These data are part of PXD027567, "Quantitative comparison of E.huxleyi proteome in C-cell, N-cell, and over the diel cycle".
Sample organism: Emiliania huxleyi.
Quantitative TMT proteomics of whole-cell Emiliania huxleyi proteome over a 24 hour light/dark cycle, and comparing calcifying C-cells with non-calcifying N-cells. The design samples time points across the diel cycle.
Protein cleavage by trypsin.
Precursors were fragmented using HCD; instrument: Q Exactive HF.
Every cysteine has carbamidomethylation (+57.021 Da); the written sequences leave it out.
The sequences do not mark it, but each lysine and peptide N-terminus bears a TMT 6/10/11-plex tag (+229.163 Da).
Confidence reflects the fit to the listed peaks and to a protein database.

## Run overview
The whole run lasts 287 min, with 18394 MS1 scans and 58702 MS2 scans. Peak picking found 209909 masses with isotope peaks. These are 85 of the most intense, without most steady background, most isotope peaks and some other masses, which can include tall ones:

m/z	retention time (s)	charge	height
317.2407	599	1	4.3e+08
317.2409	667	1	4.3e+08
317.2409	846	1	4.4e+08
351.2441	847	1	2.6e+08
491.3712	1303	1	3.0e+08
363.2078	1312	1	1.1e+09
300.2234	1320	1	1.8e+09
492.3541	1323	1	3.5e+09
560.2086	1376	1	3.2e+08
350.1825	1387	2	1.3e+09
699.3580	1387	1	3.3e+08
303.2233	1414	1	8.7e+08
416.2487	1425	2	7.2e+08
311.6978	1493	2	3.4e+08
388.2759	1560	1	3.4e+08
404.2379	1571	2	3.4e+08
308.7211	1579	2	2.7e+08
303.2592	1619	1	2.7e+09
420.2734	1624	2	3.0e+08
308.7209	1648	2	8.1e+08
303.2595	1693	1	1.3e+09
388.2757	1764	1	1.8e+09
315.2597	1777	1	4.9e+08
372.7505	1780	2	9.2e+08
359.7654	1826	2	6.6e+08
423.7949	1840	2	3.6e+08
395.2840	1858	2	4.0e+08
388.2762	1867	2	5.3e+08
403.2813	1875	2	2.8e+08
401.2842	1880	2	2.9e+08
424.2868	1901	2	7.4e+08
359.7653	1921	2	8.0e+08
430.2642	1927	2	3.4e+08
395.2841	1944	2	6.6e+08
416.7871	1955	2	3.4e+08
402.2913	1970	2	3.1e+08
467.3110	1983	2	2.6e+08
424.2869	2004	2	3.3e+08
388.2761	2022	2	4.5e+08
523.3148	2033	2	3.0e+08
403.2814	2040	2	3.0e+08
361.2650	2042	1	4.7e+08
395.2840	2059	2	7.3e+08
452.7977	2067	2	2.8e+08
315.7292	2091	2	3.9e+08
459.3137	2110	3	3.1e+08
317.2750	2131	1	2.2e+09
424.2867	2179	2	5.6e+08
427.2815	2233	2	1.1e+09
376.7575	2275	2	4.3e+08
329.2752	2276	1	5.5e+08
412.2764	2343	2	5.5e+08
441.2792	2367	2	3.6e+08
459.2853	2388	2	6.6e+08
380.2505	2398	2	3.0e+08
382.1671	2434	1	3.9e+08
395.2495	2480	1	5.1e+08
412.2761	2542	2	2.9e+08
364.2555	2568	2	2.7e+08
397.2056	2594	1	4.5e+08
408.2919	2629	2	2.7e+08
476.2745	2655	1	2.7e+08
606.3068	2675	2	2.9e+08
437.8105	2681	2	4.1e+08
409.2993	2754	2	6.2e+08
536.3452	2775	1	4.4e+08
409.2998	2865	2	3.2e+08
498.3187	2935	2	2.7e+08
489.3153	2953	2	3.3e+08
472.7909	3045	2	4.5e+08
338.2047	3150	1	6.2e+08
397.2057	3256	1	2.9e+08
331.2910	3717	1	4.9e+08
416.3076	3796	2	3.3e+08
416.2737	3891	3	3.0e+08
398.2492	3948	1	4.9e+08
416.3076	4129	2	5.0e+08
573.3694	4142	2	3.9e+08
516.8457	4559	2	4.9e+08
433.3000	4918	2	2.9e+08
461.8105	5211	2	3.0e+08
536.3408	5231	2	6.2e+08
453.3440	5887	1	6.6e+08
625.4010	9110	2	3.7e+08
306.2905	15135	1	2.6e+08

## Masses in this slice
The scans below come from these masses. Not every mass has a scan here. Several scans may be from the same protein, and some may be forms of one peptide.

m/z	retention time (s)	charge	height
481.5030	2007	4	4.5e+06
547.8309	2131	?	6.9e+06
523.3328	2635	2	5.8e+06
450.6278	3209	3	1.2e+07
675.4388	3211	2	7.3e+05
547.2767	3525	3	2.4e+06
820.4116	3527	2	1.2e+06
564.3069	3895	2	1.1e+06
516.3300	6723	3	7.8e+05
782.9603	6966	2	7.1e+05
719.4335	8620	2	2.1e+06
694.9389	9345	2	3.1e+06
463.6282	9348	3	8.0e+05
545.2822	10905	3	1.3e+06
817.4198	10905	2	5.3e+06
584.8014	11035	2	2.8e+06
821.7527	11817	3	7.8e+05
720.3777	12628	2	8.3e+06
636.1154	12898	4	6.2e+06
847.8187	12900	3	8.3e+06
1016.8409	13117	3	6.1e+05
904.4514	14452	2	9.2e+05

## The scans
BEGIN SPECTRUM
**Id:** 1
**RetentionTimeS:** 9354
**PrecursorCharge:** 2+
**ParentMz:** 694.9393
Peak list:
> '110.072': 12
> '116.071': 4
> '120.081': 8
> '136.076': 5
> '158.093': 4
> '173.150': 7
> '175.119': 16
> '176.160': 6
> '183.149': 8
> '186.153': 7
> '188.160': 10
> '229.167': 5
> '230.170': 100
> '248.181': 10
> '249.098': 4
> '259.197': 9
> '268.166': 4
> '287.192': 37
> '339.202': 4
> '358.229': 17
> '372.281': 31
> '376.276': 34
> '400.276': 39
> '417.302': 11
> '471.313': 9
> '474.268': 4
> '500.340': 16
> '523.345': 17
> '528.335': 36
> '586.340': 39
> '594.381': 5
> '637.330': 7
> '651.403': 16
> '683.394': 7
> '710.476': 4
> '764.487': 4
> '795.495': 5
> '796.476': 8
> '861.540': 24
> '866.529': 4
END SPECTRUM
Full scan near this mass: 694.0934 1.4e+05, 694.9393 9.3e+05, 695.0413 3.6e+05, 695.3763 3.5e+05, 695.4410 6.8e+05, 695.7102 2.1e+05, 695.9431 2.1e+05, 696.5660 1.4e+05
Peptide call: GLQPLGAFK (99%)
From: acetyl-CoA C-acyltransferase (EMIHUDRAFT_435400, R1ENS0)
Fragment matches: F immonium = 120.08 | intact tag = 230.17 | a1 = 259.20 | internal-PLG = 268.17 | b1 = 287.19 | internal-LQP = 339.20 | a2 = 372.28 | y1 = 376.28 | b2 = 400.28 | a3 = 500.34 | y2 = 523.35 | b3 = 528.34 | y3 = 594.38 | y4 = 651.40 | y5 = 764.49 | b6 = 795.50 | y6 = 861.54 | b7 = 866.53

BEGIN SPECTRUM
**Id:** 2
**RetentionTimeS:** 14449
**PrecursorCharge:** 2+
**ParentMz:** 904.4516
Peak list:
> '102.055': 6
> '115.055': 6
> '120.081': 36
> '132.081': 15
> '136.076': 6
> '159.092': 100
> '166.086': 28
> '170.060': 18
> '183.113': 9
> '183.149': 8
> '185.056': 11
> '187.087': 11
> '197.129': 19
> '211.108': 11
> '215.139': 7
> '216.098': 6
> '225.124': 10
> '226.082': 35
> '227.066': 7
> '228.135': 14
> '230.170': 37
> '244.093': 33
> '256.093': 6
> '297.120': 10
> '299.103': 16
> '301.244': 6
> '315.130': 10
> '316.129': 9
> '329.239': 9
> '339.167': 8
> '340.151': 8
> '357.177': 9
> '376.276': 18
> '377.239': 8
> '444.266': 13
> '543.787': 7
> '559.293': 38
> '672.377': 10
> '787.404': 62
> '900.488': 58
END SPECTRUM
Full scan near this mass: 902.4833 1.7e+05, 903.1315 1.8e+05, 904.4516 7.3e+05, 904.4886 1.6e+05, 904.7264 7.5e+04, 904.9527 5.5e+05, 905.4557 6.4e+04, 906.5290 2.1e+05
Peptide call: VDDIDLWELNEAF (99%)
From: acetyl-CoA C-acyltransferase (EMIHUDRAFT_435400, R1ENS0)
Fragment matches: E immonium = 102.06 | F immonium = 120.08 | W immonium = 159.09 | y1 = 166.09 | internal-NE-CO = 216.10 | internal-NE-H2O = 226.08 | internal-LN = 228.14 | intact tag = 230.17 | internal-NE = 244.09 | internal-NEA-H2O = 297.12 | a1 = 301.24 | internal-NEA = 315.13 | internal-WE = 316.13 | b1 = 329.24 | internal-ELN-H2O = 339.17 | internal-ELN = 357.18 | b2 = 444.27 | b3 = 559.29 | b4 = 672.38 | b5 = 787.40 | b6 = 900.49

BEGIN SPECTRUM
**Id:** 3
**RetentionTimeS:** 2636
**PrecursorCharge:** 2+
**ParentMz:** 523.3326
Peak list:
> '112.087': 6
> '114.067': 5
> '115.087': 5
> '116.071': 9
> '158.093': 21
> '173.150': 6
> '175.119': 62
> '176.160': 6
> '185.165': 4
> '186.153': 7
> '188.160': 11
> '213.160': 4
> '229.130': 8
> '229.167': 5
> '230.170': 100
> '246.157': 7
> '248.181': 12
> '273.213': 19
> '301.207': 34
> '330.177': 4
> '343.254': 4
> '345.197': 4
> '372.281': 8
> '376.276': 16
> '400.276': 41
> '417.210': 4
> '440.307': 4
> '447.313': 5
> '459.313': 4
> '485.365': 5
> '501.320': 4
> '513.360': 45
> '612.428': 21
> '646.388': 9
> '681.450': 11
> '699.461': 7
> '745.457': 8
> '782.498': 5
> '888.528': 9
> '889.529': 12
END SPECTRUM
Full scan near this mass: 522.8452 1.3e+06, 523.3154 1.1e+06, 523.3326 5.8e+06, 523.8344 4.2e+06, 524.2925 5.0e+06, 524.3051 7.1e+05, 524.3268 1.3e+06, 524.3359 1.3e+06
Peptide call: AVIVSTAR (99%)
From: acetyl-CoA C-acyltransferase (EMIHUDRAFT_435400, R1ENS0)
Fragment matches: R-NH3 immonium = 112.09 | y1-NH3 = 158.09 | y1 = 175.12 | internal-VI-CO = 185.17 | internal-VI = 213.16 | y2-NH3 = 229.13 | intact tag = 230.17 | y2 = 246.16 | a1 = 273.21 | b1 = 301.21 | y3-NH3 = 330.18 | a2 = 372.28 | b2 = 400.28 | y4-NH3 = 417.21 | a3 = 485.37 | b3 = 513.36 | b4 = 612.43 | y6 = 646.39 | b5-H2O = 681.45 | b5 = 699.46 | y7 = 745.46 | b6-H2O = 782.50

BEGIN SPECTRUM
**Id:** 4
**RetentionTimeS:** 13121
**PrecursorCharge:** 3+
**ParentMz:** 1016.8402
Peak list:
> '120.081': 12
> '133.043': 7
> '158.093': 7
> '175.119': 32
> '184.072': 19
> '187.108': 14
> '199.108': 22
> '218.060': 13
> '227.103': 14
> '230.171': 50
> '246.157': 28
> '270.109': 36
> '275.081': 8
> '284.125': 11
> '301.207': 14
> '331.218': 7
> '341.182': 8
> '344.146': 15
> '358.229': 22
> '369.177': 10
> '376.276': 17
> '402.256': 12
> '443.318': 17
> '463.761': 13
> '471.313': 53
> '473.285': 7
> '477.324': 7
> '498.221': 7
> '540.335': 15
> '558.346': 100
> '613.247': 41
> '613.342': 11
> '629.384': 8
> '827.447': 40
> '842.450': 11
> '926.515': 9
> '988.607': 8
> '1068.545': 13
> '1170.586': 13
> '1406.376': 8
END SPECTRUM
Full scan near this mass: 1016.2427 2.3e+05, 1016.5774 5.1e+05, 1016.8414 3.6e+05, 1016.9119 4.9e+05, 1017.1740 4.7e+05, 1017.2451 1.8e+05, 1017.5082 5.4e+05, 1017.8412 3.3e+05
Peptide call: AGISPGDVEDVIIGCGFPEGATGM(+15.99)NIAR (90%)
From: acetyl-CoA C-acyltransferase (EMIHUDRAFT_435400, R1ENS0)
Fragment matches: F immonium = 120.08 | C(cam) immonium = 133.04 | y1-NH3 = 158.09 | y1 = 175.12 | internal-PE-CO = 199.11 | internal-GC = 218.06 | internal-PE = 227.10 | intact tag = 230.17 | y2 = 246.16 | internal-PGD = 270.11 | internal-GCG = 275.08 | internal-PEG = 284.13 | b1 = 301.21 | internal-DVE = 344.15 | b2 = 358.23 | internal-PGDV = 369.18 | a3 = 443.32 | b3 = 471.31 | y4 = 473.29 | internal-PGDVE = 498.22 | b4-H2O = 540.34 | b4 = 558.35 | internal-PGDVED = 613.25 | y6-CH4SO = 613.34 | b7 = 827.45 | y9-CH4SO = 842.45 | b8 = 926.52 | y11-CH4SO = 1068.55 | b10 = 1170.59

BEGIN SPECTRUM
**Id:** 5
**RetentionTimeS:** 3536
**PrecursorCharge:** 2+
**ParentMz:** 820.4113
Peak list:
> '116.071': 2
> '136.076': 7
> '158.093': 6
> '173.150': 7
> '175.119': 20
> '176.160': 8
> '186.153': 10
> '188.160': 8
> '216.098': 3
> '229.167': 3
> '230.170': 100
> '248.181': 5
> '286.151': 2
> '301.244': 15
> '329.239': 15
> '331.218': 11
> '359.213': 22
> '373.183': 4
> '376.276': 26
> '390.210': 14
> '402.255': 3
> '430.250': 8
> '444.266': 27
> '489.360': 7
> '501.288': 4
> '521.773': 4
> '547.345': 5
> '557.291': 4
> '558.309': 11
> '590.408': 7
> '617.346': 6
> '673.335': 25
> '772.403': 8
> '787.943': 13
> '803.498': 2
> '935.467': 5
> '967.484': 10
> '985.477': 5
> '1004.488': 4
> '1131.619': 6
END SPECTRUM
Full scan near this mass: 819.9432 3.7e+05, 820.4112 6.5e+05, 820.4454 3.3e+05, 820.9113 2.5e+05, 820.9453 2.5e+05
Peptide call: EAQDVYSVESQR (99%)
From: acetyl-CoA C-acyltransferase (EMIHUDRAFT_435400, R1ENS0)
Fragment matches: Y immonium = 136.08 | y1-NH3 = 158.09 | y1 = 175.12 | intact tag = 230.17 | y2-NH3 = 286.15 | a1 = 331.22 | b1 = 359.21 | y3-NH3 = 373.18 | y3 = 390.21 | a2 = 402.26 | b2 = 430.25 | b3 = 558.31 | b4 = 673.34 | b5 = 772.40 | b6 = 935.47 | y8 = 967.48 | b7-H2O = 1004.49

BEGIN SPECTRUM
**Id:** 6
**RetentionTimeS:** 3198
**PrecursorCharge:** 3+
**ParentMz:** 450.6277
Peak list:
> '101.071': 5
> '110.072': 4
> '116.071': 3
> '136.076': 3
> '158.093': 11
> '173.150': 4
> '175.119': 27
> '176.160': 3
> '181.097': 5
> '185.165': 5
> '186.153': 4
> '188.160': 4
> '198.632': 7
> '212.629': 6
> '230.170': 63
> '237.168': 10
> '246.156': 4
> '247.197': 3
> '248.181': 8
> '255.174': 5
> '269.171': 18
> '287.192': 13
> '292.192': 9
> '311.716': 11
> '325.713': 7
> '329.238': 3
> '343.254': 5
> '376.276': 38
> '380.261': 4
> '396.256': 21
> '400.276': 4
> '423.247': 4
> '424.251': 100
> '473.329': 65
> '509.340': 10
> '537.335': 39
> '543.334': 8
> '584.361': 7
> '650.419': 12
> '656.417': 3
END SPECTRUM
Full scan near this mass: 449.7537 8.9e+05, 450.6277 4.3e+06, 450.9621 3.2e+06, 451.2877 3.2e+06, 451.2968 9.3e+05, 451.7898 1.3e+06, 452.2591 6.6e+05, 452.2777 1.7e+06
Peptide call: GHILVQPK (98%)
From: Photosystem II extrinsic protein V (psbV, Q4G368)
Fragment matches: Q immonium = 101.07 | H immonium = 110.07 | b2++ = 212.63 | intact tag = 230.17 | y2++ = 237.17 | b3++ = 269.17 | b1 = 287.19 | b4++ = 325.71 | y1 = 376.28 | a2 = 396.26 | b2 = 424.25 | y2 = 473.33 | a3 = 509.34 | b3 = 537.34 | y3-NH3 = 584.36 | b4 = 650.42

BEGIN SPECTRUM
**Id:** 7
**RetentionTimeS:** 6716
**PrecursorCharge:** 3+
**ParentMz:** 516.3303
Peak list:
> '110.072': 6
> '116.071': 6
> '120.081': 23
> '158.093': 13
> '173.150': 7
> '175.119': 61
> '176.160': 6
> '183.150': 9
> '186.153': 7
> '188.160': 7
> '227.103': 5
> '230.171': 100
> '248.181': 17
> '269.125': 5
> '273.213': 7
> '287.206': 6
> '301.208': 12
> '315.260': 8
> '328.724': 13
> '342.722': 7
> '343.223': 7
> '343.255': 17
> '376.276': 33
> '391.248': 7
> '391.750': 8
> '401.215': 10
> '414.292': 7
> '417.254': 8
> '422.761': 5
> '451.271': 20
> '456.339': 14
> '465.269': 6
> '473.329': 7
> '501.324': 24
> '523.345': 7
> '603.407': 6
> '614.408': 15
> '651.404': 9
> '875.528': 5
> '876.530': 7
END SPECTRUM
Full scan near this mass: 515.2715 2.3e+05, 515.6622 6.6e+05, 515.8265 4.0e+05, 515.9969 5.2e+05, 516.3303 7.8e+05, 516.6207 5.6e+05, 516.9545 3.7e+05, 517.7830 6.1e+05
Peptide call: RGLQPLGAFK as its M+2 isotope (99%)
From: acetyl-CoA C-acyltransferase (EMIHUDRAFT_435400, R1ENS0)
Fragment matches: F immonium = 120.08 | intact tag = 230.17 | b4++ = 342.72 | b4++ isotope = 343.22 | y1 = 376.28 | b5++ = 391.25 | b5++ isotope = 391.75 | y6-NH3++ = 422.76 | y2 = 523.35 | y4 = 651.40

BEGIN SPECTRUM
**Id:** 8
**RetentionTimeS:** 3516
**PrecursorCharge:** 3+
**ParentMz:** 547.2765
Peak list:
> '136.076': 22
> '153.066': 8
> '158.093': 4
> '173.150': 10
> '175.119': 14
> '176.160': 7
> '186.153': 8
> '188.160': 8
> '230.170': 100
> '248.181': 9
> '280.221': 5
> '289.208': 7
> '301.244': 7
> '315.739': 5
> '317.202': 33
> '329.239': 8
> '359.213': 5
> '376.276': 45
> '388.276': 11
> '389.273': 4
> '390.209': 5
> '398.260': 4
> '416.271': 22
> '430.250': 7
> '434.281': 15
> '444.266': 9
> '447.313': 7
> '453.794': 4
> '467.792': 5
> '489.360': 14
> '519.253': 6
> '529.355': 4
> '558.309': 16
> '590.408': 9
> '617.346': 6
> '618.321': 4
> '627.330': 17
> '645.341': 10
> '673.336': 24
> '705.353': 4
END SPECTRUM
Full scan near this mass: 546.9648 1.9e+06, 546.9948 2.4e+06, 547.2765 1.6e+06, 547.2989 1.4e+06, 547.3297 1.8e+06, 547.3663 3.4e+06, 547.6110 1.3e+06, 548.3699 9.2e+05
The same neutral mass as scan 5, at another charge and at about the same time. Recurring here: scan 5's b1, b2, b3, b4, y1 and y3.
Peptide call: EAQDVYSVESQR (99%)
From: acetyl-CoA C-acyltransferase (EMIHUDRAFT_435400, R1ENS0)
Fragment matches: Y immonium = 136.08 | y1-NH3 = 158.09 | y1 = 175.12 | intact tag = 230.17 | b1 = 359.21 | y3 = 390.21 | b2 = 430.25 | y4 = 519.25 | b3 = 558.31 | y5 = 618.32 | a4 = 645.34 | b4 = 673.34 | y6 = 705.35

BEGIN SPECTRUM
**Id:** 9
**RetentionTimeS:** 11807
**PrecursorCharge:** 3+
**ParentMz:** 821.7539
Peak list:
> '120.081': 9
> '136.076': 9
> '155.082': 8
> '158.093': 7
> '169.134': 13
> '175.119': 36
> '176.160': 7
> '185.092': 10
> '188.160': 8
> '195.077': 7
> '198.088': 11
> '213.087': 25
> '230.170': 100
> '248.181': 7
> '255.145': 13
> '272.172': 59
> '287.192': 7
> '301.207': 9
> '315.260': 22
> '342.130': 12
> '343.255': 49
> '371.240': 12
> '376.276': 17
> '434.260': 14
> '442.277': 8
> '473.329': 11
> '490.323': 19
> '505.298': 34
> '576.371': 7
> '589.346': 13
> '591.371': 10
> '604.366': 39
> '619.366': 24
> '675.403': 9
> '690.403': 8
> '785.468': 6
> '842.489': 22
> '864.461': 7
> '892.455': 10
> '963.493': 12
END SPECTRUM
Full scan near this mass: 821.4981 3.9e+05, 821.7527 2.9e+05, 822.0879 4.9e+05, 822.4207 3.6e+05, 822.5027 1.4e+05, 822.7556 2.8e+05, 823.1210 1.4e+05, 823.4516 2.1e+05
Peptide call: GFAVAGCAPDEM(+15.99)GIGPVFAVPR (99%)
From: acetyl-CoA C-acyltransferase (EMIHUDRAFT_435400, R1ENS0)
Fragment matches: F immonium = 120.08 | internal-GP = 155.08 | y1-NH3 = 158.09 | y1 = 175.12 | internal-PD-CO = 185.09 | internal-PD = 213.09 | intact tag = 230.17 | y2-NH3 = 255.15 | y2 = 272.17 | b1 = 287.19 | internal-PDE = 342.13 | y3 = 371.24 | b2 = 434.26 | y4 = 442.28 | b3 = 505.30 | a4 = 576.37 | y5 = 589.35 | b4 = 604.37 | b5 = 675.40 | y7 = 785.47 | y8 = 842.49 | a7 = 864.46 | b7 = 892.46 | b8 = 963.49

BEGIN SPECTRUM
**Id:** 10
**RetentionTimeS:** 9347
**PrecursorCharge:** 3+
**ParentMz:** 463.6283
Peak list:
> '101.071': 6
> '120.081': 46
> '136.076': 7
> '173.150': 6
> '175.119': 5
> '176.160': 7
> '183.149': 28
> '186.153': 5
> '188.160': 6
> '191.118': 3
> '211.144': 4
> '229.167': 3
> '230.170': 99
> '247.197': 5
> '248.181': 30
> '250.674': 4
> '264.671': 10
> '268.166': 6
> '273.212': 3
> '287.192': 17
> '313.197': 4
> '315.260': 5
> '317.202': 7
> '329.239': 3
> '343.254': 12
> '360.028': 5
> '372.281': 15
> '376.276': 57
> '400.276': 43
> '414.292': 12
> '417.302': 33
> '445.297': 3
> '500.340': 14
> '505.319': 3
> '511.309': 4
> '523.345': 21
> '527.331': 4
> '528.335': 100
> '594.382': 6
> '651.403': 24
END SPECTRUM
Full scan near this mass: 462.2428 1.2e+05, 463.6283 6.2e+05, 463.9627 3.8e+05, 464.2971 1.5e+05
The same neutral mass as scan 1, at another charge and at about the same time. Shared peaks include that scan's b1, b2, b3, y1, y2, y3 and y4.
Peptide call: GLQPLGAFK (99%)
From: acetyl-CoA C-acyltransferase (EMIHUDRAFT_435400, R1ENS0)
Fragment matches: Q immonium = 101.07 | F immonium = 120.08 | internal-PL-CO = 183.15 | internal-PL = 211.14 | intact tag = 230.17 | internal-PLG = 268.17 | b1 = 287.19 | a2 = 372.28 | y1 = 376.28 | b2 = 400.28 | a3 = 500.34 | b3-NH3 = 511.31 | y2 = 523.35 | b3 = 528.34 | y3 = 594.38 | y4 = 651.40

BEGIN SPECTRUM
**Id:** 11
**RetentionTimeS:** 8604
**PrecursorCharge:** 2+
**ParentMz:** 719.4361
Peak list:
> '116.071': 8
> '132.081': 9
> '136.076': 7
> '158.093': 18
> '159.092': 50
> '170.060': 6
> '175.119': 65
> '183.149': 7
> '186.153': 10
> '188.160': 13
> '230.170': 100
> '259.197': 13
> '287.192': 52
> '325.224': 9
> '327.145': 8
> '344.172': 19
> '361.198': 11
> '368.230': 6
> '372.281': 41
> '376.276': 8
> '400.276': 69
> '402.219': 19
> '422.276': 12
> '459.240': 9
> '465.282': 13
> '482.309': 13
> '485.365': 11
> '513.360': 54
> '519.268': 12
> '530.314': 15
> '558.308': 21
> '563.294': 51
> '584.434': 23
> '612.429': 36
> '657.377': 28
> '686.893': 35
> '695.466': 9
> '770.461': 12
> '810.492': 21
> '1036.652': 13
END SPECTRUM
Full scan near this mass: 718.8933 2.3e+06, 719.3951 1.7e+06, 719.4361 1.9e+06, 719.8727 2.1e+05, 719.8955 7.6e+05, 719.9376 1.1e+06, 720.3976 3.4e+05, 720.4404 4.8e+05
Peptide call: GDGVVLVSPPLR (99%)
From: Sm domain-containing protein (EMIHUDRAFT_432584, R1DJQ4)
Fragment matches: y1-NH3 = 158.09 | y1 = 175.12 | intact tag = 230.17 | a1 = 259.20 | b1 = 287.19 | y3-NH3 = 368.23 | b2 = 402.22 | b3 = 459.24 | y4-NH3 = 465.28 | y4 = 482.31 | a4 = 530.31 | b4 = 558.31 | b5 = 657.38 | b6 = 770.46 | y10 = 1036.65

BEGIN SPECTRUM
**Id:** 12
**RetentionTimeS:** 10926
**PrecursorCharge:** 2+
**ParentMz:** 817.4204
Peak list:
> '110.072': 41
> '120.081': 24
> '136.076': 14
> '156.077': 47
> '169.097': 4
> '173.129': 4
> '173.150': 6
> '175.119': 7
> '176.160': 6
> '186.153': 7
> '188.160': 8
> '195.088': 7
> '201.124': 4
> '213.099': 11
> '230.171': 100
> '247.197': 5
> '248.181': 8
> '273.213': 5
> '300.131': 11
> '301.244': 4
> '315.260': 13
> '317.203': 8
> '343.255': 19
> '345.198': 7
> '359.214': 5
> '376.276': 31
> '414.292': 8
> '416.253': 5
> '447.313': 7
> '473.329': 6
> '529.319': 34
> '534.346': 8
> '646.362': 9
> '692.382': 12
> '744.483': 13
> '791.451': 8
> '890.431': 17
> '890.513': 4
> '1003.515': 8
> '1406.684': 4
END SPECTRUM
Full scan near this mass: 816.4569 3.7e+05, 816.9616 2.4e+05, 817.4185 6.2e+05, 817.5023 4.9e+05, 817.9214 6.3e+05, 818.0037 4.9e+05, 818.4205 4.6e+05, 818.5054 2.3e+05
Peptide call: SLTDEDLFAISGH (99%)
From: Photosystem II extrinsic protein V (psbV, Q4G368)
Fragment matches: H immonium = 110.07 | F immonium = 120.08 | y1 = 156.08 | y2-H2O = 195.09 | y2 = 213.10 | intact tag = 230.17 | y3 = 300.13 | b1 = 317.20 | b4 = 646.36 | b6 = 890.43 | b7 = 1003.52

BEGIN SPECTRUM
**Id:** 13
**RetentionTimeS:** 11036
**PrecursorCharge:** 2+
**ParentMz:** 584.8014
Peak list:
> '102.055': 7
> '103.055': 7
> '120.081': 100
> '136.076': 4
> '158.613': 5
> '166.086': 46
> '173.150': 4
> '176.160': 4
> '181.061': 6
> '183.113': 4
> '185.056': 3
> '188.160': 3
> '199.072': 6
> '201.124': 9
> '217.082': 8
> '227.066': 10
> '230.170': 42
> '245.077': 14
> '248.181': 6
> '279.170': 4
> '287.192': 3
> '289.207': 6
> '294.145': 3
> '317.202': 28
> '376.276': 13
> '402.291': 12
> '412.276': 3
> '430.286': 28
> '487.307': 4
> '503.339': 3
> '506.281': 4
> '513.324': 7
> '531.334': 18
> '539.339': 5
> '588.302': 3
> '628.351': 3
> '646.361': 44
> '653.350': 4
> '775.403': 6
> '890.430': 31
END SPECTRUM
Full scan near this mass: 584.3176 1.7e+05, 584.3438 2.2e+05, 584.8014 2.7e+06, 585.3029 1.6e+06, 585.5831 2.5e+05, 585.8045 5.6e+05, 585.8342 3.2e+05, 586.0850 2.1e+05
Compared with scan 12, this peptide measures about 465.24 Da lighter. Recurring here: that scan's b1, b4 and b6.
Peptide call: SLTDEDLF (99%)
From: Photosystem II extrinsic protein V (psbV, Q4G368)
Fragment matches: E immonium = 102.06 | F immonium = 120.08 | y1 = 166.09 | internal-TD-H2O = 199.07 | internal-TD = 217.08 | internal-DE-H2O = 227.07 | intact tag = 230.17 | internal-DE = 245.08 | y2 = 279.17 | a1 = 289.21 | b1 = 317.20 | a2 = 402.29 | b2-H2O = 412.28 | b2 = 430.29 | a3 = 503.34 | b3-H2O = 513.32 | b3 = 531.33 | b4-H2O = 628.35 | b4 = 646.36 | b5 = 775.40 | b6 = 890.43

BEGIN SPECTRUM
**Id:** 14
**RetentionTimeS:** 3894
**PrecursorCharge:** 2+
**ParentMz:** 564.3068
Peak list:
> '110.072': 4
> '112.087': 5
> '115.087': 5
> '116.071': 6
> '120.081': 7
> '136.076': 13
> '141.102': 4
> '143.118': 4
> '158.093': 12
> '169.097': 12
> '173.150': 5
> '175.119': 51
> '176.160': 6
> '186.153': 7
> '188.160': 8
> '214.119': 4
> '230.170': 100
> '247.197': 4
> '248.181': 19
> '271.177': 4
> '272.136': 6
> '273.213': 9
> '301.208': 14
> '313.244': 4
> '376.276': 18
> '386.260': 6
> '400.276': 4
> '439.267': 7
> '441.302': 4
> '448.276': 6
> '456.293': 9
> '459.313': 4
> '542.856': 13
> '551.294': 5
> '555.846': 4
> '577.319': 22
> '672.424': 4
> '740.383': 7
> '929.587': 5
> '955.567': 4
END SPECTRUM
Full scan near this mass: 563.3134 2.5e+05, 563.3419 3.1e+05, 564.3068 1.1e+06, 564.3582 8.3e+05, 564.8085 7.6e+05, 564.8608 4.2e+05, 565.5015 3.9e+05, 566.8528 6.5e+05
Peptide call: AFEYVNR (75%)
From: RNA polymerase Rpb4/RPC9 core domain-containing protein (EMIHUDRAFT_436392, R1DNK8), if the peptide is right
Fragment matches: R-NH3 immonium = 112.09 | F immonium = 120.08 | Y immonium = 136.08 | y1-NH3 = 158.09 | y1 = 175.12 | intact tag = 230.17 | y2-NH3 = 272.14 | a1 = 273.21 | b1 = 301.21 | b2 = 448.28 | y4 = 551.29 | b3 = 577.32 | b4 = 740.38

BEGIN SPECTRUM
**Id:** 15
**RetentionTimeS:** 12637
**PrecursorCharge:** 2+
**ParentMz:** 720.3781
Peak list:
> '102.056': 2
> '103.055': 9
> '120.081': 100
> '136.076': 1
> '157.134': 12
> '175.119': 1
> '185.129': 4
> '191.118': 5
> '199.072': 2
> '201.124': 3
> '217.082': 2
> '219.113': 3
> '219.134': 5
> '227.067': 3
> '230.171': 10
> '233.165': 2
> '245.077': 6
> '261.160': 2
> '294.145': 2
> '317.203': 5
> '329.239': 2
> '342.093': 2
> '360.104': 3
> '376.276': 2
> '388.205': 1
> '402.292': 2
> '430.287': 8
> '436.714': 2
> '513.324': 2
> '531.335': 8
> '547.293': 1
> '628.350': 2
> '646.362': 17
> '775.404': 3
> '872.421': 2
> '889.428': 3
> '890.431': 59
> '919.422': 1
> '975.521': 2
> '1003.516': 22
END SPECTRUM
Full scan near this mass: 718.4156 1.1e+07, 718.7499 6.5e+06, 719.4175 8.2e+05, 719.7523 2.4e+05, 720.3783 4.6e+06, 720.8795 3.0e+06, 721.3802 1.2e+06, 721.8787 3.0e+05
Relative to scan 12, the neutral mass is about 194.08 Da lighter. Shared peaks include that scan's b1, b4, b6 and b7.
Peptide call: SLTDEDLFAIS (99%)
From: Photosystem II extrinsic protein V (psbV, Q4G368)
Fragment matches: E immonium = 102.06 | F immonium = 120.08 | internal-AI-CO = 157.13 | internal-AI = 185.13 | internal-FA-CO = 191.12 | internal-TD-H2O = 199.07 | y2-H2O = 201.12 | internal-TD = 217.08 | internal-FA = 219.11 | y2 = 219.13 | internal-DE-H2O = 227.07 | intact tag = 230.17 | internal-LF-CO = 233.17 | internal-DE = 245.08 | internal-LF = 261.16 | b1 = 317.20 | internal-DED-H2O = 342.09 | internal-DED = 360.10 | a2 = 402.29 | b2 = 430.29 | b3-H2O = 513.32 | b3 = 531.34 | b4-H2O = 628.35 | b4 = 646.36 | b5 = 775.40 | b6-H2O = 872.42 | b6 = 890.43 | a7 = 975.52 | b7 = 1003.52

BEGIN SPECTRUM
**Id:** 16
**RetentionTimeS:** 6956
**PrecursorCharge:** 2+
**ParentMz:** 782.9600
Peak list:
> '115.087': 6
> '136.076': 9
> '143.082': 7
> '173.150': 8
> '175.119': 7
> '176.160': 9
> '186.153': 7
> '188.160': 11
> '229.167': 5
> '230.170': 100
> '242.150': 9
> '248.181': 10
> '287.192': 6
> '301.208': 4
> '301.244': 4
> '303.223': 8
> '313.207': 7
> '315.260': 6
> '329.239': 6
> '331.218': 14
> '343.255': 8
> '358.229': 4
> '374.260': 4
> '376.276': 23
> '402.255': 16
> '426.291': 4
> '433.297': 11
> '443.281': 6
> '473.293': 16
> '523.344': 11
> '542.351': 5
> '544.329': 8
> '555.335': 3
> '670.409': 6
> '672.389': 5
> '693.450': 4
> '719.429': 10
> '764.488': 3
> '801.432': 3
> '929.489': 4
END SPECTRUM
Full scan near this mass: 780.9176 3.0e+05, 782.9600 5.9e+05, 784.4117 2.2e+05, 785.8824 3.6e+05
Peptide call: TAAAQEAGLFK (99%)
From: acetyl-CoA C-acyltransferase (EMIHUDRAFT_435400, R1ENS0)
Fragment matches: intact tag = 230.17 | internal-AGL = 242.15 | a1 = 303.22 | b1 = 331.22 | a2 = 374.26 | y1 = 376.28 | b2 = 402.26 | b3 = 473.29 | y2 = 523.34 | b4 = 544.33 | b5 = 672.39 | y4 = 693.45 | y5 = 764.49 | b6 = 801.43 | b8 = 929.49

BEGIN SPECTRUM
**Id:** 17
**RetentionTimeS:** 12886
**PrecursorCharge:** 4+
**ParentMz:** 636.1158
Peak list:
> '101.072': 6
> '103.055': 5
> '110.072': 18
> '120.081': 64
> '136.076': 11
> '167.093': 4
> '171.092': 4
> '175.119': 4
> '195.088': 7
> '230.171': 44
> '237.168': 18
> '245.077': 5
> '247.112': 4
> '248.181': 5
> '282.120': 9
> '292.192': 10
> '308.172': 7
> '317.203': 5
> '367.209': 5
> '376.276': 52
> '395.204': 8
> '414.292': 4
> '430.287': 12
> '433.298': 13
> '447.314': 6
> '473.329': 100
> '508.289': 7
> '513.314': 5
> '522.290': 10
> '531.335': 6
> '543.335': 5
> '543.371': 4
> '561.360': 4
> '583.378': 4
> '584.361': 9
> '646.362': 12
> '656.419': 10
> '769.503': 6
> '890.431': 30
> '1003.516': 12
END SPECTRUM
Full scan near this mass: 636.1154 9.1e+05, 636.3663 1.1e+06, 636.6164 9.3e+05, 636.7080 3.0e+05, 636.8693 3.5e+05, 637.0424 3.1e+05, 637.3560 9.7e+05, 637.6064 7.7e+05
Against scan 12, the neutral mass is about 907.61 Da heavier. Shared peaks include scan 12's b1, b4, b6 and b7.
Peptide call: SLTDEDLFAISGHILVQPK (90%)
From: Photosystem II extrinsic protein V (psbV, Q4G368)
Fragment matches: Q immonium = 101.07 | H immonium = 110.07 | F immonium = 120.08 | internal-GH-CO = 167.09 | internal-GH = 195.09 | intact tag = 230.17 | y2++ = 237.17 | internal-DE = 245.08 | internal-SGH = 282.12 | internal-GHI = 308.17 | b1 = 317.20 | y1 = 376.28 | internal-ISGH = 395.20 | b2 = 430.29 | y2 = 473.33 | b3 = 531.34 | y3-H2O = 583.38 | y3-NH3 = 584.36 | b4 = 646.36 | b6 = 890.43 | b7 = 1003.52

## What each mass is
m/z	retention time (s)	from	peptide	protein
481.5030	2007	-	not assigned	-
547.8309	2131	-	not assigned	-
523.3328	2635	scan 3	AVIVSTAR	acetyl-CoA C-acyltransferase (R1ENS0)
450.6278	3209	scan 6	GHILVQPK	psbV
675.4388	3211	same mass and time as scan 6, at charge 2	GHILVQPK	psbV
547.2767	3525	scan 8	EAQDVYSVESQR	acetyl-CoA C-acyltransferase (R1ENS0)
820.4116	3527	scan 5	EAQDVYSVESQR	acetyl-CoA C-acyltransferase (R1ENS0)
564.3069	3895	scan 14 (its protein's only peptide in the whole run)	AFEYVNR (uncertain)	RNA polymerase Rpb4/RPC9 core domain-containing protein (R1DNK8), if the peptide is right (rests on one peptide)
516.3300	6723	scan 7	RGLQPLGAFK as its M+2 isotope	acetyl-CoA C-acyltransferase (R1ENS0)
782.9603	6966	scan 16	TAAAQEAGLFK	acetyl-CoA C-acyltransferase (R1ENS0)
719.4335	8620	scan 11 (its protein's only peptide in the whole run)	GDGVVLVSPPLR	Sm domain-containing protein (R1DJQ4) (rests on one peptide)
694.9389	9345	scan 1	GLQPLGAFK	acetyl-CoA C-acyltransferase (R1ENS0)
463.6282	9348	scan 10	GLQPLGAFK	acetyl-CoA C-acyltransferase (R1ENS0)
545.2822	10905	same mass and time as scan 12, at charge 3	SLTDEDLFAISGH	psbV
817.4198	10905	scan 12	SLTDEDLFAISGH	psbV
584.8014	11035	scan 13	SLTDEDLF	psbV
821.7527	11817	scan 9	GFAVAGCAPDEM(+15.99)GIGPVFAVPR	acetyl-CoA C-acyltransferase (R1ENS0)
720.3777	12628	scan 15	SLTDEDLFAIS	psbV
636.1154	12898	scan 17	SLTDEDLFAISGHILVQPK	psbV
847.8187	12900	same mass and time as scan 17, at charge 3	SLTDEDLFAISGHILVQPK	psbV
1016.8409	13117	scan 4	AGISPGDVEDVIIGCGFPEGATGM(+15.99)NIAR	acetyl-CoA C-acyltransferase (R1ENS0)
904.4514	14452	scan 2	VDDIDLWELNEAF	acetyl-CoA C-acyltransferase (R1ENS0)

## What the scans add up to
- Scans 1, 2, 3, 4, 5, 7, 8, 9, 10 and 16: 8 peptides of acetyl-CoA C-acyltransferase (EMIHUDRAFT_435400, R1ENS0). These scans cover residues 5-12, 43-70, 165-176, 178-188, 272-303 and 312-324 of its 397 residues.
- Scans 6, 12, 13, 15 and 17: 5 peptides of Photosystem II extrinsic protein V (psbV, Q4G368). These scans cover residues 133-151 of its 164 residues.